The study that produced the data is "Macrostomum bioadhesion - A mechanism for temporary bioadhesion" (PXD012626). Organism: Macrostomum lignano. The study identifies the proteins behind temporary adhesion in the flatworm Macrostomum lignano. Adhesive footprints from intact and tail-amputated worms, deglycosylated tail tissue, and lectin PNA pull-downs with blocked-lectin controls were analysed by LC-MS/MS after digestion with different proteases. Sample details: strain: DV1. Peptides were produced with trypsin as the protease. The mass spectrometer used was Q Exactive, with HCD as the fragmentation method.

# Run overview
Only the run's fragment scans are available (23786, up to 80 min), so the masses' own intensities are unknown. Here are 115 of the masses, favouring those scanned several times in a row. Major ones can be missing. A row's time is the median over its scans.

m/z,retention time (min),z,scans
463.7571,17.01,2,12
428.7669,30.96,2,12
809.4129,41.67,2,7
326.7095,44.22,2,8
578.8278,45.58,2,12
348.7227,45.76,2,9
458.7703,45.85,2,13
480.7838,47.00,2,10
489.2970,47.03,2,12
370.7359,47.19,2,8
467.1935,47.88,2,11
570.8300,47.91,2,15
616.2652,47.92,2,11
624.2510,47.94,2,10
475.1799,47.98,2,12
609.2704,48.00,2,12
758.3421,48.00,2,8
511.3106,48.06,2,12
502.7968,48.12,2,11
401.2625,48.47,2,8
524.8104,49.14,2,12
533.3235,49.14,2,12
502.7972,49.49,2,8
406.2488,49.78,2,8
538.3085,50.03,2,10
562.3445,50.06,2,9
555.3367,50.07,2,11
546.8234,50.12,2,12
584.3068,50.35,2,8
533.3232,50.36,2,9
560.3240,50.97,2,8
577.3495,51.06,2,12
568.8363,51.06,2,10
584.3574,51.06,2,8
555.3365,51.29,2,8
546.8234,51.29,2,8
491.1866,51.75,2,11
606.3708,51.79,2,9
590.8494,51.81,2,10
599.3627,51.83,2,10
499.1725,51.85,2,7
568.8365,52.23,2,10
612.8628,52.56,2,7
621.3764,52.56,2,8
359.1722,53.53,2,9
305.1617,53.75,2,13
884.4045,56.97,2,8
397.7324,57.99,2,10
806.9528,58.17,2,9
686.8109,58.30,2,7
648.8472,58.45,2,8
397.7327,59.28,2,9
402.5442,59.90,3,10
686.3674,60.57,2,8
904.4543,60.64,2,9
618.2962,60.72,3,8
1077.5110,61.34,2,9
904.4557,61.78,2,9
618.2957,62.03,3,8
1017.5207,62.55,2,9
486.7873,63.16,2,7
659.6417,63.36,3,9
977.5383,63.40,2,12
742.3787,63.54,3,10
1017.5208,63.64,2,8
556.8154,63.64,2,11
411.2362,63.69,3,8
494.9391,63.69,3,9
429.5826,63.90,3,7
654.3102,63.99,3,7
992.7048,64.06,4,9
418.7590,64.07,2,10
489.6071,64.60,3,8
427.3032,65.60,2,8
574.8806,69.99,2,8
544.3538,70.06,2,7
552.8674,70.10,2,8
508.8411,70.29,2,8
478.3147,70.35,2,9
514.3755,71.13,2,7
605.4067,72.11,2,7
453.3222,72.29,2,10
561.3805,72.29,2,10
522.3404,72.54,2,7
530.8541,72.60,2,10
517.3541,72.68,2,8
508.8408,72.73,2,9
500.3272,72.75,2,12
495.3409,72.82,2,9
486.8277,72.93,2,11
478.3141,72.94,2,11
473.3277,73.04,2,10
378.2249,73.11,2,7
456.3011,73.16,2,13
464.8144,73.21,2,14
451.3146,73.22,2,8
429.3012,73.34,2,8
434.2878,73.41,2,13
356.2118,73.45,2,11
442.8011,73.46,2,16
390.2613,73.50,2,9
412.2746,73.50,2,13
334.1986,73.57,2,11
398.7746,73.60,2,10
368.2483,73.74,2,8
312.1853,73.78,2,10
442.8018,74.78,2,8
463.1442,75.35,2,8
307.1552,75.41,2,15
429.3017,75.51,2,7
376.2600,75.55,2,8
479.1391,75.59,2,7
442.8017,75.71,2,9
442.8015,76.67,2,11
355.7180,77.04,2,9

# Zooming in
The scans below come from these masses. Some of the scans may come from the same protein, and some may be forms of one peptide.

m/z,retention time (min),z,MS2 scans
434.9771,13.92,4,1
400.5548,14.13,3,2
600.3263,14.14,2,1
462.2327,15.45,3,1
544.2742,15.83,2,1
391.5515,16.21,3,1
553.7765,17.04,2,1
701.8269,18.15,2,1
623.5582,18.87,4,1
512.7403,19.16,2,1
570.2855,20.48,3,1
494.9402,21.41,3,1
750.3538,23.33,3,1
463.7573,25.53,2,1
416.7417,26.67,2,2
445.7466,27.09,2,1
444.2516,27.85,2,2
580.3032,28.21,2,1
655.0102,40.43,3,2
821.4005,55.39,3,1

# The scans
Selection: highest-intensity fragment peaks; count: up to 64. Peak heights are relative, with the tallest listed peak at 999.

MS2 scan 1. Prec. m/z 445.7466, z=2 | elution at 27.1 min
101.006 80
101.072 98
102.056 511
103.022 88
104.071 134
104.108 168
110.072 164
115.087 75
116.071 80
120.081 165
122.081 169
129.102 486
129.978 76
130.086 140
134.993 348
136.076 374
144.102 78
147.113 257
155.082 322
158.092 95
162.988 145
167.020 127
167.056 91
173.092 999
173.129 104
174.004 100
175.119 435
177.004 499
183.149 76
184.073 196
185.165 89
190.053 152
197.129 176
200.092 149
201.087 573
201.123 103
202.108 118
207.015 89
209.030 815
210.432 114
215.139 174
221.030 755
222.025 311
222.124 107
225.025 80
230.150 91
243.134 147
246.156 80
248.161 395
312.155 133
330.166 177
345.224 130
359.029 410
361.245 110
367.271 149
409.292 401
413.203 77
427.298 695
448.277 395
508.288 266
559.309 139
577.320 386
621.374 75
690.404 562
Peptide call: AEIESLTK 99%
From: SH3 domain-containing protein (A0A1I8HZC2)
Annotation:
102.056: Imm-E
129.102: y1-H2O+
130.086: y1-NH3+
147.113: y1+
173.092: a2+
201.087: b2+
230.150: y2-H2O+
248.161: y2+
312.155: int. IES-H2O
330.166: int. IES
361.245: y3+
448.277: y4+
559.309: y5-H2O+
577.320: y5+
690.404: y6+

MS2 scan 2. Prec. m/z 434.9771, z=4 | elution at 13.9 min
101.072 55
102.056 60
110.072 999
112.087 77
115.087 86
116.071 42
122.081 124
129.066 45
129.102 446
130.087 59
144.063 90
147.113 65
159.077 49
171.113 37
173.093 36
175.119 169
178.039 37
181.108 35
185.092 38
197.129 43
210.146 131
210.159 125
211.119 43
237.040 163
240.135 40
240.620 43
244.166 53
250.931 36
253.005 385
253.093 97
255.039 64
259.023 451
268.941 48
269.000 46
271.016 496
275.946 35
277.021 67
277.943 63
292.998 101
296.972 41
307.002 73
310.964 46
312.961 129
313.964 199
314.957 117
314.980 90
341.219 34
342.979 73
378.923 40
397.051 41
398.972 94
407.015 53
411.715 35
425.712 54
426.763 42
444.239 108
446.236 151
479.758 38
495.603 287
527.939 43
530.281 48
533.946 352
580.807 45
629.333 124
Peptide call: HDARPTTAPSTRPSSR 99%
From: Uncharacterized protein (BOX15_Mlig007728g3, A0A267GZQ6)
Annotation:
110.072: Imm-H
112.087: Imm-R-NH3
175.119: y1+
240.620: b4++
253.093: b2+
425.712: b8++
444.239: y8++
446.236: y4+
479.758: y9++
495.603: y14+++
530.281: y10++
533.946: y15+++
580.807: y11++
629.333: y12++

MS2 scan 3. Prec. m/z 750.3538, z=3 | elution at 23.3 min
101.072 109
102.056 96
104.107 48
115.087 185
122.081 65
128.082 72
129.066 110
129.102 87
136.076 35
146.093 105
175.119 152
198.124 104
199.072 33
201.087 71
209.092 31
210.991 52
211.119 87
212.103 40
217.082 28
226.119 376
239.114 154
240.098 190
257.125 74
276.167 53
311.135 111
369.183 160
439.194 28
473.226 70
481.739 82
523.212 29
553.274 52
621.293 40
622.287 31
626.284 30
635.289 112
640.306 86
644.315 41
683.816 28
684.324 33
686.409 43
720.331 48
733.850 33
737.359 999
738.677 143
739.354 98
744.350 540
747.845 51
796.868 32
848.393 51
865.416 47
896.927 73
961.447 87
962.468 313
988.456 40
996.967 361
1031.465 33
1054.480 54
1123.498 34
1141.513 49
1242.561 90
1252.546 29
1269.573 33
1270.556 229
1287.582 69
Peptide call: QQAETVREESEPQPSSYQR 99%
From: SH3 domain-containing protein (A0A1I8HZC2)
Annotation:
101.072: a1+
102.056: Imm-E
136.076: Imm-Y
175.119: y1+
198.124: int. PQ-CO
199.072: int. ES-H2O
201.087: int. AE
217.082: int. ES
226.119: int. PQ
239.114: b2-H2O+
240.098: b2-NH3+
257.125: b2+
311.135: b3-NH3+
369.183: y6++
439.194: b4-H2O+
473.226: y8-NH3++
481.739: y8++
553.274: y4+
635.289: b11-H2O++
640.306: y5+
683.816: b12-H2O++
684.324: b12-H2O++ iso1
720.331: y6-NH3+
737.359: y6+
744.350: p-H2O+++
747.845: b13-H2O++
796.868: y13++
848.393: y7-NH3+
865.416: y7+
896.927: y15++
961.447: y16++
962.468: y8+
988.456: y17-NH3++
996.967: y17++
1054.480: b9-NH3+
1141.513: b10-NH3+
1269.573: b11-H2O+
1270.556: b11-NH3+
1287.582: b11+

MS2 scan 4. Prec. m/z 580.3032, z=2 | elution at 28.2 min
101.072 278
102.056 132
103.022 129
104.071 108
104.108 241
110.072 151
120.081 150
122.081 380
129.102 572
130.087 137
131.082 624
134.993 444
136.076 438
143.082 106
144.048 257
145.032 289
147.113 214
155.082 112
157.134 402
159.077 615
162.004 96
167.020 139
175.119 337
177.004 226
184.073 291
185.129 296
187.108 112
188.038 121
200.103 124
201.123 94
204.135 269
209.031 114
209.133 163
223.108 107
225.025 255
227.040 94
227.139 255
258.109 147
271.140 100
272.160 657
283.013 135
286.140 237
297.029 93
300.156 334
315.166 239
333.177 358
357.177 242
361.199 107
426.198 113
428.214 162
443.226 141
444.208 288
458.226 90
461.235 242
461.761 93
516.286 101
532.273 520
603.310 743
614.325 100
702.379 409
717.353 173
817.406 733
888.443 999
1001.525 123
Peptide call: SAIADVAAQEGK 99%
From: SH3 domain-containing protein (A0A1I8HZC2)
Annotation:
101.072: Imm-Q
102.056: Imm-E
129.102: y1-H2O+
130.087: y1-NH3+
131.082: a2+
143.082: int. AA
147.113: y1+
157.134: int. AI-CO
159.077: b2+
185.129: int. AI
187.108: y2-NH3+
200.103: int. AQ
204.135: y2+
258.109: int. QE
271.140: int. AAQ
272.160: b3+
286.140: int. ADV
300.156: int. IAD
315.166: y3-H2O+
333.177: y3+
357.177: int. ADVA
443.226: y4-H2O+
444.208: y4-NH3+
458.226: b5+
461.235: y4+
532.273: y5+
603.310: y6+
702.379: y7+
817.406: y8+
888.443: y9+
1001.525: y10+

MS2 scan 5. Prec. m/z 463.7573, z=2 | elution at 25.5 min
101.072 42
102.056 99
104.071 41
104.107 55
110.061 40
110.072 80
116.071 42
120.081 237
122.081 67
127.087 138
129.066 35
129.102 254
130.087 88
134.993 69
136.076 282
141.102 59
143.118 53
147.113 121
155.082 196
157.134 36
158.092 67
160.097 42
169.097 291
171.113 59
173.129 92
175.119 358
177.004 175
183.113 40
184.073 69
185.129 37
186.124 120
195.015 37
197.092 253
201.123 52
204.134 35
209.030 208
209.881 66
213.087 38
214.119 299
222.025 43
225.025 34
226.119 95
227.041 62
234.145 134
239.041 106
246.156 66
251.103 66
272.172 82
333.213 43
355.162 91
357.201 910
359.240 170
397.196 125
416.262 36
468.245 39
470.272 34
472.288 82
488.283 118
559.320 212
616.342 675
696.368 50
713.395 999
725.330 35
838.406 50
Peptide call: VNPGAELAR 99%
From: SH3 domain-containing protein (A0A1I8HZC2)
Annotation:
101.072: int. GA-CO
102.056: Imm-E
127.087: int. PG-CO
129.066: int. GA
155.082: int. PG
157.134: int. LA-CO
158.092: y1-NH3+
175.119: y1+
185.129: int. LA
186.124: a2+
197.092: b2-NH3+
214.119: b2+
226.119: int. PGA
246.156: y2+
355.162: int. PGAE
357.201: y7++
359.240: y3+
468.245: int. PGAEL
470.272: y4-H2O+
488.283: y4+
559.320: y5+
616.342: y6+
696.368: y7-NH3+
713.395: y7+

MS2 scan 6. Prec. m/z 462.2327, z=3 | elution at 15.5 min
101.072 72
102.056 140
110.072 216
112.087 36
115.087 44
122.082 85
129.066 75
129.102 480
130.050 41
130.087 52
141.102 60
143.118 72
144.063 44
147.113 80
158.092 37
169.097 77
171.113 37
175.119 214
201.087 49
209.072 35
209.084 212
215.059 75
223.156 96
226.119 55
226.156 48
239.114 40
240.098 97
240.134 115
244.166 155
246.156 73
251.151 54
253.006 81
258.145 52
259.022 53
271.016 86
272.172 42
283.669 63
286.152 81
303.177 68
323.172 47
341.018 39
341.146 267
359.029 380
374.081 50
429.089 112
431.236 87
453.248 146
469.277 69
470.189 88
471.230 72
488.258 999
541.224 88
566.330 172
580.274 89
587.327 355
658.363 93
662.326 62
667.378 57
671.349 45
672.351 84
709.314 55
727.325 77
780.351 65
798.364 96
Peptide call: EKPAGDEAVGQQR 99%
From: SH3 domain-containing protein (A0A1I8HZC2)
Annotation:
101.072: Imm-Q
102.056: a1+
112.087: Imm-R-NH3
158.092: y1-NH3+
169.097: b3-H2O++
175.119: y1+
226.119: int. PAG
240.134: b2-H2O+
258.145: b2+
286.152: y2-NH3+
303.177: y2+
341.146: int. PAGD
431.236: y3+
470.189: int. PAGDE
471.230: y4-NH3+
488.258: y4+
541.224: int. PAGDEA
580.274: b6-H2O+
587.327: y5+
658.363: y6+
709.314: b7-H2O+
727.325: b7+
780.351: b8-H2O+
798.364: b8+

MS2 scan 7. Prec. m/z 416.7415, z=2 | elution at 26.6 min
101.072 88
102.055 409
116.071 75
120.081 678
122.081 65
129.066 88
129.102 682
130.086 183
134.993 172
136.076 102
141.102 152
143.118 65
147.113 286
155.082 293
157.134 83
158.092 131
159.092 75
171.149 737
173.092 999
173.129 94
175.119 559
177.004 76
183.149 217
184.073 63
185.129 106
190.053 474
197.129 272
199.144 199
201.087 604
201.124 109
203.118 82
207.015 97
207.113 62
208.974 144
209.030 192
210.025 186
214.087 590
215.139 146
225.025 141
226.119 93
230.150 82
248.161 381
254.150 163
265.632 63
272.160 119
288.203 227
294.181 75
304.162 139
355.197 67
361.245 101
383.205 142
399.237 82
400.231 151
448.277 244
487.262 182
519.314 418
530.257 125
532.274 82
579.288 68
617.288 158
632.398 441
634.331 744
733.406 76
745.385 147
Peptide call: AEIASLTK 99%
From: SH3 domain-containing protein (A0A1I8HZC2)
Annotation:
102.055: Imm-E
129.102: y1-H2O+
130.086: y1-NH3+
147.113: y1+
173.092: a2+
201.087: b2+
230.150: y2-H2O+
248.161: y2+
254.150: int. IAS-H2O
272.160: int. IAS
361.245: y3+
448.277: y4+
519.314: y5+
632.398: y6+

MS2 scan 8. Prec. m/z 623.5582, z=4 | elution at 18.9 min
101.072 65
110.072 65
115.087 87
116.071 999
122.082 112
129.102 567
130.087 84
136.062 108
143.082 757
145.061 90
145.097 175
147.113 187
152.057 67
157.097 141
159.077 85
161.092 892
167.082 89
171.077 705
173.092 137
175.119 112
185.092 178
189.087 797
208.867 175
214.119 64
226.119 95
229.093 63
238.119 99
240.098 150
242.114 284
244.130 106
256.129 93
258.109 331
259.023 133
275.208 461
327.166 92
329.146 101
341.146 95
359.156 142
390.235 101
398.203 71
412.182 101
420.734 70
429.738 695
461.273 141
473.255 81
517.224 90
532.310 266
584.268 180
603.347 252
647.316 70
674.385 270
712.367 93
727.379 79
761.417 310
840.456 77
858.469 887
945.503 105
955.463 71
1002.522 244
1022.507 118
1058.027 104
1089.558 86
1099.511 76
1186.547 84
Peptide call: STSTASSGRPLENNSGSPSAAAADKK 99%
From: RPN1_RPN2_N domain-containing protein (A0A1I8GY81)
Annotation:
115.087: int. AA-CO
129.102: y1-H2O+
130.087: y1-NH3+
143.082: int. AA
145.061: int. SG
145.097: int. TA-CO
147.113: y1+
157.097: int. SP-CO
159.077: int. AS
161.092: a2+
167.082: int. SP-H2O
171.077: b2-H2O+
173.092: int. TA
185.092: int. SP
189.087: b2+
214.119: int. AAA
229.093: int. NN
238.119: int. PSA-H2O
242.114: int. GSP
244.130: int. DK
256.129: int. PSA
258.109: b3-H2O+
275.208: y2+
327.166: int. PSAA
329.146: int. SGSP
359.156: b4-H2O+
390.235: y3+
398.203: int. PSAAA
420.734: y9-H2O++
429.738: y9++
461.273: y4+
473.255: y10++
517.224: b6-H2O+
532.310: y5+
603.347: y6+
674.385: y7+
761.417: y8+
840.456: y9-H2O+
858.469: y9+
945.503: y10+
1002.522: y11+
1022.507: y21++
1058.027: y22++
1089.558: y12+

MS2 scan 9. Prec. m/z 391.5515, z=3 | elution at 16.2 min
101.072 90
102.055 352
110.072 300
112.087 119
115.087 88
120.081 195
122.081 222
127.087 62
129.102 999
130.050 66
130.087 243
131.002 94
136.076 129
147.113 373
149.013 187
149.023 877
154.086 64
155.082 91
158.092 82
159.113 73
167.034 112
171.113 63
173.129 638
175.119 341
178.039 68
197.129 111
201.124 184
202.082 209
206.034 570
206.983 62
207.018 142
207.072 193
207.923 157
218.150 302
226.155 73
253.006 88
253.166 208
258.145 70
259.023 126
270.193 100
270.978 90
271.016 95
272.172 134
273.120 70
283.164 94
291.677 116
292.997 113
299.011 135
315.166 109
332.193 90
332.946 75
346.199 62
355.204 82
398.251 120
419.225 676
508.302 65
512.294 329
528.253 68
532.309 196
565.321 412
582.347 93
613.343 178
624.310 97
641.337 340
Peptide call: IRQNEISNAK 99%
From: SURP motif domain-containing protein (A0A1I8IIS8)
Annotation:
101.072: Imm-Q
102.055: Imm-E
112.087: Imm-R-NH3
127.087: b2-NH3++
129.102: y1-H2O+
130.087: y1-NH3+
147.113: y1+
201.124: y2-NH3+
218.150: y2+
253.166: b2-NH3+
258.145: y5-NH3++
270.193: b2+
273.120: int. SNA
315.166: y3-NH3+
332.193: y3+
398.251: b3+
419.225: y4+
512.294: b4+
528.253: int. RQNE
532.309: y5+
613.343: a5+
624.310: b5-NH3+
641.337: b5+

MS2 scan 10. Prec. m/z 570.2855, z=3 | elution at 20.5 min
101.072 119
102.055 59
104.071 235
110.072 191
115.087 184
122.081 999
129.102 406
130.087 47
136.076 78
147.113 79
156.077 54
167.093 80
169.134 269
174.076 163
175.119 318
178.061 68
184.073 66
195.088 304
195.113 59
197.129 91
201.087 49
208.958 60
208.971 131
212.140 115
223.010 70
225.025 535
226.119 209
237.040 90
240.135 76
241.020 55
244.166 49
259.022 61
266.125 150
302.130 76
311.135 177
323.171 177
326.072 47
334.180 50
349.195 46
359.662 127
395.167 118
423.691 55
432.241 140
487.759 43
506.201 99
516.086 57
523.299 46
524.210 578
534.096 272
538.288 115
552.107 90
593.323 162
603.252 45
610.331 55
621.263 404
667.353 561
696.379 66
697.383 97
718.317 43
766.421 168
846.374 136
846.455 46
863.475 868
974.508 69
Peptide call: GHAEEPPQPVGSGYKR 99%
From: SH3 domain-containing protein (A0A1I8HZC2)
Annotation:
101.072: Imm-Q
102.055: Imm-E
110.072: Imm-H
136.076: Imm-Y
167.093: a2+
169.134: int. PV-CO
175.119: y1+
195.088: b2+
195.113: int. PP
197.129: int. PV
201.087: int. AE
226.119: int. PQ
266.125: b3+
302.130: b6-H2O++
311.135: b6++
323.171: int. PPQ
334.180: y6++
359.662: b7++
395.167: b4+
423.691: b8++
432.241: y8++
487.759: y9-NH3++
506.201: b5-H2O+
523.299: y4+
524.210: b5+
593.323: y11++
603.252: b6-H2O+
610.331: y5+
621.263: b6+
667.353: y6+
718.317: b7+
766.421: y7+
846.374: b8+
846.455: y8-NH3+
863.475: y8+
974.508: y9-NH3+

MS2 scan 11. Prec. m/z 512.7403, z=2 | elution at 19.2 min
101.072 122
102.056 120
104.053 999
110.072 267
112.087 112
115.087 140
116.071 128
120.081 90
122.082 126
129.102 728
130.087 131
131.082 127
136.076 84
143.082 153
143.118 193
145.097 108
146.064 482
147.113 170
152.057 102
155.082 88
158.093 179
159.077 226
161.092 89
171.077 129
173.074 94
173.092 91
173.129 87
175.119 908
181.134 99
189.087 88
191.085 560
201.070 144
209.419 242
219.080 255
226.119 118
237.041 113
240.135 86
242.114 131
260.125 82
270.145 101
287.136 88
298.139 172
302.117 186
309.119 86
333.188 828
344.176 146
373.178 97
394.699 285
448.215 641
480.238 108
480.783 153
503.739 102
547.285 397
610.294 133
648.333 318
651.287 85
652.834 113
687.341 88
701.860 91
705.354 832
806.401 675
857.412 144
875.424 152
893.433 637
Peptide call: MSTGTVDSAR 99%
From: RPN1_RPN2_N domain-containing protein (A0A1I8GY81)
Annotation:
104.053: Imm-M
112.087: Imm-R-NH3
131.082: int. TG-CO
158.093: y1-NH3+
159.077: int. TG
161.092: int. ST-CO
171.077: int. ST-H2O
175.119: y1+
189.087: int. ST
191.085: a2+
201.070: b2-H2O+
219.080: b2+
242.114: int. TGT-H2O
260.125: int. TGT
302.117: b3-H2O+
333.188: y3+
344.176: y7-H2O++
394.699: y8-H2O++
448.215: y4+
503.739: p-H2O++
547.285: y5+
648.333: y6+
687.341: y7-H2O+
705.354: y7+
806.401: y8+
875.424: y9-H2O+
893.433: y9+

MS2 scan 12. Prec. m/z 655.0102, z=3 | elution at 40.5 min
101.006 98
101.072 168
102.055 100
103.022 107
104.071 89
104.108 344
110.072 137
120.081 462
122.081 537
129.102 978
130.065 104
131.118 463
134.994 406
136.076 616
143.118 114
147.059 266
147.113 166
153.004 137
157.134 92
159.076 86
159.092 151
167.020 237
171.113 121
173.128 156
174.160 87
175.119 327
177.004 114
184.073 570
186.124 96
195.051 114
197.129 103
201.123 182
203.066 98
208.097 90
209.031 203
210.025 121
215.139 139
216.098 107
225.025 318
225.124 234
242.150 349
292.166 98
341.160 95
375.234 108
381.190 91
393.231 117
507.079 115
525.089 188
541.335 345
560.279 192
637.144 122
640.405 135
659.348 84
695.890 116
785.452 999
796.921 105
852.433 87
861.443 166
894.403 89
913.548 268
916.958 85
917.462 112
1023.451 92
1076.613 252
Peptide call: LQESDSNLYKPALESLR 99%
From: RPN1_RPN2_N domain-containing protein (A0A1I8GY81)
Annotation:
101.072: Imm-Q
102.055: Imm-E
136.076: Imm-Y
175.119: y1+
225.124: b2-NH3+
242.150: b2+
375.234: y3+
393.231: y7++
695.890: y12++
785.452: y7+
796.921: y14++
852.433: y15-H2O++
861.443: y15++
913.548: y8+
916.958: y16-NH3++
917.462: y16-NH3++ iso1
1076.613: y9+

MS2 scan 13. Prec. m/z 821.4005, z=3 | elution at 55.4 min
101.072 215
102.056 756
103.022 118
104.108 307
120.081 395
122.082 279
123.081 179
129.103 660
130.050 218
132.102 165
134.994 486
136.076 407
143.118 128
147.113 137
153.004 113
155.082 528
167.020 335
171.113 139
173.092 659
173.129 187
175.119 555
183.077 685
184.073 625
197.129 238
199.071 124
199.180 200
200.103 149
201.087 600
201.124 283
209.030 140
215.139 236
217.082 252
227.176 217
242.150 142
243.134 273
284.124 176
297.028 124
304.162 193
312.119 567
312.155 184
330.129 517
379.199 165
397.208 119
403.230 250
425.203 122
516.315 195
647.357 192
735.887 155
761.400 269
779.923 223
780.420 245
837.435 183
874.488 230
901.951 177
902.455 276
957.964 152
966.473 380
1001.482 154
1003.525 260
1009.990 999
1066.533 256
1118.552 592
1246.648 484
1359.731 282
Peptide call: EAELSEEDAQLKDELNMLVER picked at isotope +1 99%
From: RPN1_RPN2_N domain-containing protein (A0A1I8GY81)
Annotation:
101.072: Imm-Q
102.056: a1+
173.092: a2+
173.129: int. LS-CO
175.119: y1+
183.077: b2-H2O+
199.071: int. SE-H2O
200.103: int. AQ
201.087: b2+
201.124: int. LS
215.139: int. EL-CO
217.082: int. SE
242.150: int. QL
243.134: int. EL
304.162: y2+
312.119: b3-H2O+
330.129: b3+
403.230: y3+
425.203: b4-H2O+
516.315: y4+
647.357: y5+
735.887: y12-NH3++
761.400: y6+
779.923: y13++
780.420: y13++ iso1
837.435: y14++
874.488: y7+
901.951: y15++
902.455: y15++ iso1
957.964: y16-NH3++
966.473: y16++
1001.482: y17-NH3++
1003.525: y8+
1009.990: y17++
1066.533: y18++
1118.552: y9+
1246.648: y10+
1359.731: y11+

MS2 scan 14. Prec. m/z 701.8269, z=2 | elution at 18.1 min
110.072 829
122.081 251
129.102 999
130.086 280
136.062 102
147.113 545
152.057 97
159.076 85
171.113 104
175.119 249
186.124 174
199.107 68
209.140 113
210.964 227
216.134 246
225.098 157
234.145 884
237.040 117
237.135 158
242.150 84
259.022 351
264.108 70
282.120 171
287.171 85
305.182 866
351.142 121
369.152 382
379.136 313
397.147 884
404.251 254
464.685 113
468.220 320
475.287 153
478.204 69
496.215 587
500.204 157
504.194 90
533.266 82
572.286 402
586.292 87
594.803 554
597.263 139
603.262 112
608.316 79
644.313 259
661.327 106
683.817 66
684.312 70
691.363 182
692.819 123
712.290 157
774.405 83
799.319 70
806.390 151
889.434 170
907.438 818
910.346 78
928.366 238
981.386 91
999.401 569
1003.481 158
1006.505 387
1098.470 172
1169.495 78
Peptide call: DGSHVTDSEAVASK 99%
From: Uncharacterized protein (BOX15_Mlig033986g1, A0A267DPB3)
Annotation:
110.072: Imm-H
129.102: y1-H2O+
130.086: y1-NH3+
147.113: y1+
159.076: int. AS
171.113: int. AV
209.140: int. HV-CO
216.134: y2-H2O+
225.098: int. SH
234.145: y2+
237.135: int. HV
242.150: int. AVA
264.108: int. GSH-H2O
282.120: int. GSH
287.171: y3-H2O+
305.182: y3+
369.152: a4+
379.136: b4-H2O+
397.147: b4+
404.251: y4+
464.685: b9++
468.220: a5+
475.287: y5+
478.204: b5-H2O+
496.215: b5+
500.204: b10++
572.286: y11++
597.263: b6+
644.313: y13++
691.363: y7+
692.819: p-H2O++
712.290: b7+
799.319: b8+
806.390: y8+
889.434: y9-H2O+
907.438: y9+
910.346: b9-H2O+
928.366: b9+
981.386: b10-H2O+
999.401: b10+
1006.505: y10+
1098.470: b11+

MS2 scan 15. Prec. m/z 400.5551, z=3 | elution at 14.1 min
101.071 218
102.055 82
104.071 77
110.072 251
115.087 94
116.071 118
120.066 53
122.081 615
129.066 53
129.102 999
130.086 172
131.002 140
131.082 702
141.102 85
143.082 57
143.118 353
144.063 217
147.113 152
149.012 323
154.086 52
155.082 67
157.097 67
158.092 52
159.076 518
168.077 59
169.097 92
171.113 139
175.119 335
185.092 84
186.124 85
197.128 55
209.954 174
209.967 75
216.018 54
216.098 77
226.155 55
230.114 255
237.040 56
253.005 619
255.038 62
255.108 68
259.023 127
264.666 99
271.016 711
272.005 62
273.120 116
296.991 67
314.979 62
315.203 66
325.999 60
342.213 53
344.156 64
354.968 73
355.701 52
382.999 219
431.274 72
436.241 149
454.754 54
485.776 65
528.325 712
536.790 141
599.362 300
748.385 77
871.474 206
Peptide call: SAAVGSQAPAGKR 99%
From: Uncharacterized protein (BOX15_Mlig033986g1, A0A267DPB3)
Annotation:
101.071: Imm-Q
131.082: a2+
158.092: y1-NH3+
159.076: b2+
175.119: y1+
230.114: b3+
255.108: int. GSQ-H2O
264.666: y5++
273.120: int. GSQ
344.156: int. GSQA
355.701: y7-NH3++
431.274: y4+
436.241: y9++
485.776: y10++
528.325: y5+
599.362: y6+
871.474: y9+

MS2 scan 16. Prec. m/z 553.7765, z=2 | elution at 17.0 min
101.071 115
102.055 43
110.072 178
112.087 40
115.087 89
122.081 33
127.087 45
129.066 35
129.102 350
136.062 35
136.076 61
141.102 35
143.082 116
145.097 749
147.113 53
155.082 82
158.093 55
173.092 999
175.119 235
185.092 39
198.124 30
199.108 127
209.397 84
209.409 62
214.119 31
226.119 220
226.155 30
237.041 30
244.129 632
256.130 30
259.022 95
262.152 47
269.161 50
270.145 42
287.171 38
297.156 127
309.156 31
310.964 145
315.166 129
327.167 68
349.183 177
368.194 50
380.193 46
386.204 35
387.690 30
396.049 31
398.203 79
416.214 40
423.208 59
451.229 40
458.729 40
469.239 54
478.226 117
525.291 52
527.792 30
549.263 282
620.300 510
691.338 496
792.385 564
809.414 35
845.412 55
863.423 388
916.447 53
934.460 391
Peptide call: TAAATAAAESSR 99%
From: Uncharacterized protein (BOX15_Mlig033986g1, A0A267DPB3)
Annotation:
102.055: Imm-E
112.087: Imm-R-NH3
115.087: int. AA-CO
143.082: int. AA
145.097: a2+
155.082: b2-H2O+
158.093: y1-NH3+
173.092: b2+
175.119: y1+
214.119: int. AAA
226.119: b3-H2O+
244.129: b3+
262.152: y2+
287.171: a4+
297.156: b4-H2O+
315.166: b4+
349.183: y3+
387.690: y8-H2O++
398.203: b5-H2O+
416.214: b5+
423.208: y9-H2O++
458.729: y10-H2O++
469.239: b6-H2O+
478.226: y4+
549.263: y5+
620.300: y6+
691.338: y7+
792.385: y8+
863.423: y9+
916.447: y10-H2O+
934.460: y10+

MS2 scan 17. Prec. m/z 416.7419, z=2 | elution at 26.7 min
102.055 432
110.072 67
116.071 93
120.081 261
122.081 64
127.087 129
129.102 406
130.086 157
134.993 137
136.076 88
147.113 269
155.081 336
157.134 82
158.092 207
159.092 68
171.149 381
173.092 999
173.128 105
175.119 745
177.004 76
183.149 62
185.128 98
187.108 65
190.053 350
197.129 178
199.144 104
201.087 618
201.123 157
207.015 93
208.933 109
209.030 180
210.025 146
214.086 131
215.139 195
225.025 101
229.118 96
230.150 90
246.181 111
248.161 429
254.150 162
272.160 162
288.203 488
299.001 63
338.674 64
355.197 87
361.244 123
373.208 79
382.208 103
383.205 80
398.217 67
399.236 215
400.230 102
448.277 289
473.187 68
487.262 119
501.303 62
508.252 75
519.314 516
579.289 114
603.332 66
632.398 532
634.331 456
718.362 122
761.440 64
The same precursor as scan 7 and at about the same time. The peaks in common include that scan's b2+, y1+, y2+, y3+, y4+, y5+ and y6+.
Peptide call: AEIASLTK 99%
From: SH3 domain-containing protein (A0A1I8HZC2)
Annotation:
102.055: Imm-E
129.102: y1-H2O+
130.086: y1-NH3+
147.113: y1+
173.092: a2+
201.087: b2+
230.150: y2-H2O+
248.161: y2+
254.150: int. IAS-H2O
272.160: int. IAS
361.244: y3+
373.208: int. ASLT
448.277: y4+
501.303: y5-H2O+
519.314: y5+
632.398: y6+
761.440: y7+

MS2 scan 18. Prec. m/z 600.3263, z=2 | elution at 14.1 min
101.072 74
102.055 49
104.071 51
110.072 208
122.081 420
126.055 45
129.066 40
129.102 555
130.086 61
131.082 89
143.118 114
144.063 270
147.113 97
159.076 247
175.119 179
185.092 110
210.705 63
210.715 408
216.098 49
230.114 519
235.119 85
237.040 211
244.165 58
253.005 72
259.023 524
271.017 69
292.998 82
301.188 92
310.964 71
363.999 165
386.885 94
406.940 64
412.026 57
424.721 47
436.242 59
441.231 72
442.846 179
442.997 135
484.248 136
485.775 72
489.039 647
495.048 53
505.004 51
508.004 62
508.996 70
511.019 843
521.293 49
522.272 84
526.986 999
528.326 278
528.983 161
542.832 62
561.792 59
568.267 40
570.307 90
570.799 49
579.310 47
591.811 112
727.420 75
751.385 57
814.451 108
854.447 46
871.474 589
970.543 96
Same neutral mass as scan 15, at another charge and at about the same time. The peaks in common include that scan's b2+, b3+, y1+, y5+, y9+, y9++ and y10++.
Peptide call: SAAVGSQAPAGKR 99%
From: Uncharacterized protein (BOX15_Mlig033986g1, A0A267DPB3)
Annotation:
101.072: Imm-Q
131.082: a2+
159.076: b2+
175.119: y1+
230.114: b3+
436.242: y9++
485.775: y10++
521.293: y11++
528.326: y5+
591.811: p-NH3++
727.420: y7+
814.451: y8+
854.447: y9-NH3+
871.474: y9+
970.543: y10+

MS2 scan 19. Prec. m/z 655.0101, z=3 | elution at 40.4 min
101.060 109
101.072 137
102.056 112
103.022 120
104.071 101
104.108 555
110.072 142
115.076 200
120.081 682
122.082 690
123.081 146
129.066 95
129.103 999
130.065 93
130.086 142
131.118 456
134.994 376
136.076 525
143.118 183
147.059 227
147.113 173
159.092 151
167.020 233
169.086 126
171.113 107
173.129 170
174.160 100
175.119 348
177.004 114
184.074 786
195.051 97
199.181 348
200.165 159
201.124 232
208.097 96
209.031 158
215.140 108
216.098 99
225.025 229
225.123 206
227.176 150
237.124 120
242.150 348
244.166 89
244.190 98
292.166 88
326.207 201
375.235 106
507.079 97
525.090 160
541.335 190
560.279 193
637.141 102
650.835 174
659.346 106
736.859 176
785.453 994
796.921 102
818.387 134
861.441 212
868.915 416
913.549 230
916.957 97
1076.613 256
Same precursor as scan 12 and at about the same time. Shared peaks include that scan's b2+, y1+, y3+, y7+, y8+, y9+, y14++ and y15++.
Peptide call: LQESDSNLYKPALESLR 90%
From: RPN1_RPN2_N domain-containing protein (A0A1I8GY81)
Annotation:
101.072: Imm-Q
102.056: Imm-E
136.076: Imm-Y
175.119: y1+
225.123: b2-NH3+
242.150: b2+
375.235: y3+
785.453: y7+
796.921: y14++
861.441: y15++
913.549: y8+
916.957: y16-NH3++
1076.613: y9+

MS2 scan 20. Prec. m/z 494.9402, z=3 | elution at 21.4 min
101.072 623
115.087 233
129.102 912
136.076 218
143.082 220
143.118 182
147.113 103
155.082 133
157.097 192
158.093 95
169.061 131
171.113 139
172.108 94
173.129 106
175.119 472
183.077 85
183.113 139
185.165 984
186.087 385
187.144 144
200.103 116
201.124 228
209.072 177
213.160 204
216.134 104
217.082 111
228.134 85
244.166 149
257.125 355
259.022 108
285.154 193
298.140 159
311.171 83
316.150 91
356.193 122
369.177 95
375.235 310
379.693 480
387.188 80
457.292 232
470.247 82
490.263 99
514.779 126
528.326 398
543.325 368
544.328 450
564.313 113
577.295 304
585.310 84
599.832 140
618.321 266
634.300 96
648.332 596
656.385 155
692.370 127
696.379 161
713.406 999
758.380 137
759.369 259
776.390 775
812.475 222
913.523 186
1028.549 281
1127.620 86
Peptide call: VGQAVDTVGQAGRPK 99%
From: RPN1_RPN2_N domain-containing protein (A0A1I8GY81)
Annotation:
101.072: Imm-Q
129.102: a2+
147.113: y1+
157.097: b2+
244.166: y2+
257.125: int. GQA
285.154: b3+
298.140: int. VDT-H2O
316.150: int. VDT
356.193: b4+
387.188: int. AVDT
457.292: y4+
514.779: y10++
528.326: y5+
564.313: y11++
599.832: y12++
656.385: y6+
692.370: y14++
696.379: y7-NH3+
713.406: y7+
812.475: y8+
913.523: y9+
1028.549: y10+
1127.620: y11+

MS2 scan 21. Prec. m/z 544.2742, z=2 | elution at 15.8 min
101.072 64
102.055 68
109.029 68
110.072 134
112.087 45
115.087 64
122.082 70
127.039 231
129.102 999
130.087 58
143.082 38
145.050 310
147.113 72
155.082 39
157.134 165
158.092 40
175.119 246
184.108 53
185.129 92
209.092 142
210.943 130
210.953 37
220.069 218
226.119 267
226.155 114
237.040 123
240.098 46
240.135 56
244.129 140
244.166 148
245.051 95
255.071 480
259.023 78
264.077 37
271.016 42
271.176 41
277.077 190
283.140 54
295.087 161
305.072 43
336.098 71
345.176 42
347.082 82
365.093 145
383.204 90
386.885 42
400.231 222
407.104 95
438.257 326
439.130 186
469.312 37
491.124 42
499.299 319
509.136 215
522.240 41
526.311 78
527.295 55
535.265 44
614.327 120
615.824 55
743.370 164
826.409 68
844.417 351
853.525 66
Peptide call: DKTEDVPQR 99%
From: SH3 domain-containing protein (A0A1I8HZC2)
Annotation:
101.072: Imm-Q
102.055: Imm-E
112.087: Imm-R-NH3
158.092: y1-NH3+
175.119: y1+
226.119: b2-H2O+
244.129: b2+
345.176: b3+
383.204: y3-NH3+
400.231: y3+
499.299: y4+
535.265: p-H2O++
614.327: y5+
743.370: y6+
826.409: y7-H2O+
844.417: y7+

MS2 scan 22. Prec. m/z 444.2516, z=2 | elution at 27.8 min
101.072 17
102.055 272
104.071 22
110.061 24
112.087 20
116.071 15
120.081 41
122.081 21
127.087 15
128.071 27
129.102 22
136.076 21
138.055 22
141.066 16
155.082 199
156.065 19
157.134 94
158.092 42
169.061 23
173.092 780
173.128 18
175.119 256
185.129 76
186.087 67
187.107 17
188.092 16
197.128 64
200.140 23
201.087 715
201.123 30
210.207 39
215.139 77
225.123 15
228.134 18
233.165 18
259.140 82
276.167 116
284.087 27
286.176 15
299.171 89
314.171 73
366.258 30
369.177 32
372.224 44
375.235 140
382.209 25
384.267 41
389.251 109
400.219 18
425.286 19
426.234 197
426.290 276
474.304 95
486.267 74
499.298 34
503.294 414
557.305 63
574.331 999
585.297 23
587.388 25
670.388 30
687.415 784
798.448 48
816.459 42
Peptide call: AEIANLTR 99%
From: SH3 domain-containing protein (A0A1I8HZC2)
Annotation:
102.055: Imm-E
112.087: Imm-R-NH3
157.134: int. IA-CO
158.092: y1-NH3+
173.092: a2+
175.119: y1+
185.129: int. IA
186.087: int. AN
197.128: int. LT-H2O
200.140: int. NL-CO
201.087: b2+
215.139: int. LT
228.134: int. NL
259.140: y2-NH3+
276.167: y2+
286.176: a3+
299.171: int. IAN
314.171: b3+
372.224: y3-NH3+
389.251: y3+
400.219: y7-NH3++
486.267: y4-NH3+
503.294: y4+
557.305: y5-NH3+
574.331: y5+
670.388: y6-NH3+
687.415: y6+
798.448: y7-H2O+
816.459: y7+

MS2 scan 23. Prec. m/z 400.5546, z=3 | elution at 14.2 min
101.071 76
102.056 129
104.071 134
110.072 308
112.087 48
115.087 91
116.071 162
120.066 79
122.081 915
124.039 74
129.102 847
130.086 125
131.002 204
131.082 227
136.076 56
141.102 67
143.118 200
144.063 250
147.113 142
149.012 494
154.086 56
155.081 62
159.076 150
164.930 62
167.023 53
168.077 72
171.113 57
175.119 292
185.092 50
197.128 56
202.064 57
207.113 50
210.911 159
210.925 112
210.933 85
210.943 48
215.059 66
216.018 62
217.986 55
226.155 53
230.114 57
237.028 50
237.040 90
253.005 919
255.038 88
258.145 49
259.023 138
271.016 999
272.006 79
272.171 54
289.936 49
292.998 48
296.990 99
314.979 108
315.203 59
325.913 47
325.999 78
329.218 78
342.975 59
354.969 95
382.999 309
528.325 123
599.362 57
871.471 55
Same precursor as scan 15 and at about the same time. The peaks in common include scan 15's b2+, b3+, y1+, y5+, y6+ and y9+.
Peptide call: SAAVGSQAPAGKR 90%
From: Uncharacterized protein (BOX15_Mlig033986g1, A0A267DPB3)
Annotation:
101.071: Imm-Q
112.087: Imm-R-NH3
131.082: a2+
159.076: b2+
175.119: y1+
230.114: b3+
528.325: y5+
599.362: y6+
871.471: y9+

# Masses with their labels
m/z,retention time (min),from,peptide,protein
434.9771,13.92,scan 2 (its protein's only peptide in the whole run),HDARPTTAPSTRPSSR,Uncharacterized protein (A0A267GZQ6) (rests on one peptide)
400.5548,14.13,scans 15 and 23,SAAVGSQAPAGKR,Uncharacterized protein (A0A267DPB3)
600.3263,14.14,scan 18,SAAVGSQAPAGKR,Uncharacterized protein (A0A267DPB3)
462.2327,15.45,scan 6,EKPAGDEAVGQQR,SH3 domain-containing protein (A0A1I8HZC2)
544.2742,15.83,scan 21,DKTEDVPQR,SH3 domain-containing protein (A0A1I8HZC2)
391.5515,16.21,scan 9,IRQNEISNAK,SURP motif domain-containing protein (A0A1I8IIS8)
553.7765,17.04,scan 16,TAAATAAAESSR,Uncharacterized protein (A0A267DPB3)
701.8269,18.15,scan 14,DGSHVTDSEAVASK,Uncharacterized protein (A0A267DPB3)
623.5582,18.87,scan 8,STSTASSGRPLENNSGSPSAAAADKK,RPN1_RPN2_N domain-containing protein (A0A1I8GY81)
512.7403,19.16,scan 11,MSTGTVDSAR,RPN1_RPN2_N domain-containing protein (A0A1I8GY81)
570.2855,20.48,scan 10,GHAEEPPQPVGSGYKR,SH3 domain-containing protein (A0A1I8HZC2)
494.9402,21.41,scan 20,VGQAVDTVGQAGRPK,RPN1_RPN2_N domain-containing protein (A0A1I8GY81)
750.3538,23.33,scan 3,QQAETVREESEPQPSSYQR,SH3 domain-containing protein (A0A1I8HZC2)
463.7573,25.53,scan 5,VNPGAELAR,SH3 domain-containing protein (A0A1I8HZC2)
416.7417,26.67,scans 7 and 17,AEIASLTK,SH3 domain-containing protein (A0A1I8HZC2)
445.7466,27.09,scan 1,AEIESLTK,SH3 domain-containing protein (A0A1I8HZC2)
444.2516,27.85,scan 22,AEIANLTR,SH3 domain-containing protein (A0A1I8HZC2)
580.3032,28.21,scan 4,SAIADVAAQEGK,SH3 domain-containing protein (A0A1I8HZC2)
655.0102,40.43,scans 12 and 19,LQESDSNLYKPALESLR,RPN1_RPN2_N domain-containing protein (A0A1I8GY81)
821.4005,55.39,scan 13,EAELSEEDAQLKDELNMLVER picked at isotope +1,RPN1_RPN2_N domain-containing protein (A0A1I8GY81)

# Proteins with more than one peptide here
- Scans 1, 3, 4, 5, 6, 7, 10, 17, 21 and 22: 9 peptides of SH3 domain-containing protein (A0A1I8HZC2). These scans cover residues 15-26, 204-212, 216-228, 240-256, 268-275, 306-321, 326-333 and 527-545 of its 713 residues.
- Scans 8, 11, 12, 13, 19 and 20: 5 peptides of RPN1_RPN2_N domain-containing protein (A0A1I8GY81). These scans cover residues 199-236, 577-586, 845-870 and 1078-1092 of its 1448 residues.
- Scans 14, 15, 16, 18 and 23: 3 peptides of Uncharacterized protein (BOX15_Mlig033986g1, A0A267DPB3). These scans cover residues 8-20, 32-43 and 73-86 of its 101 residues.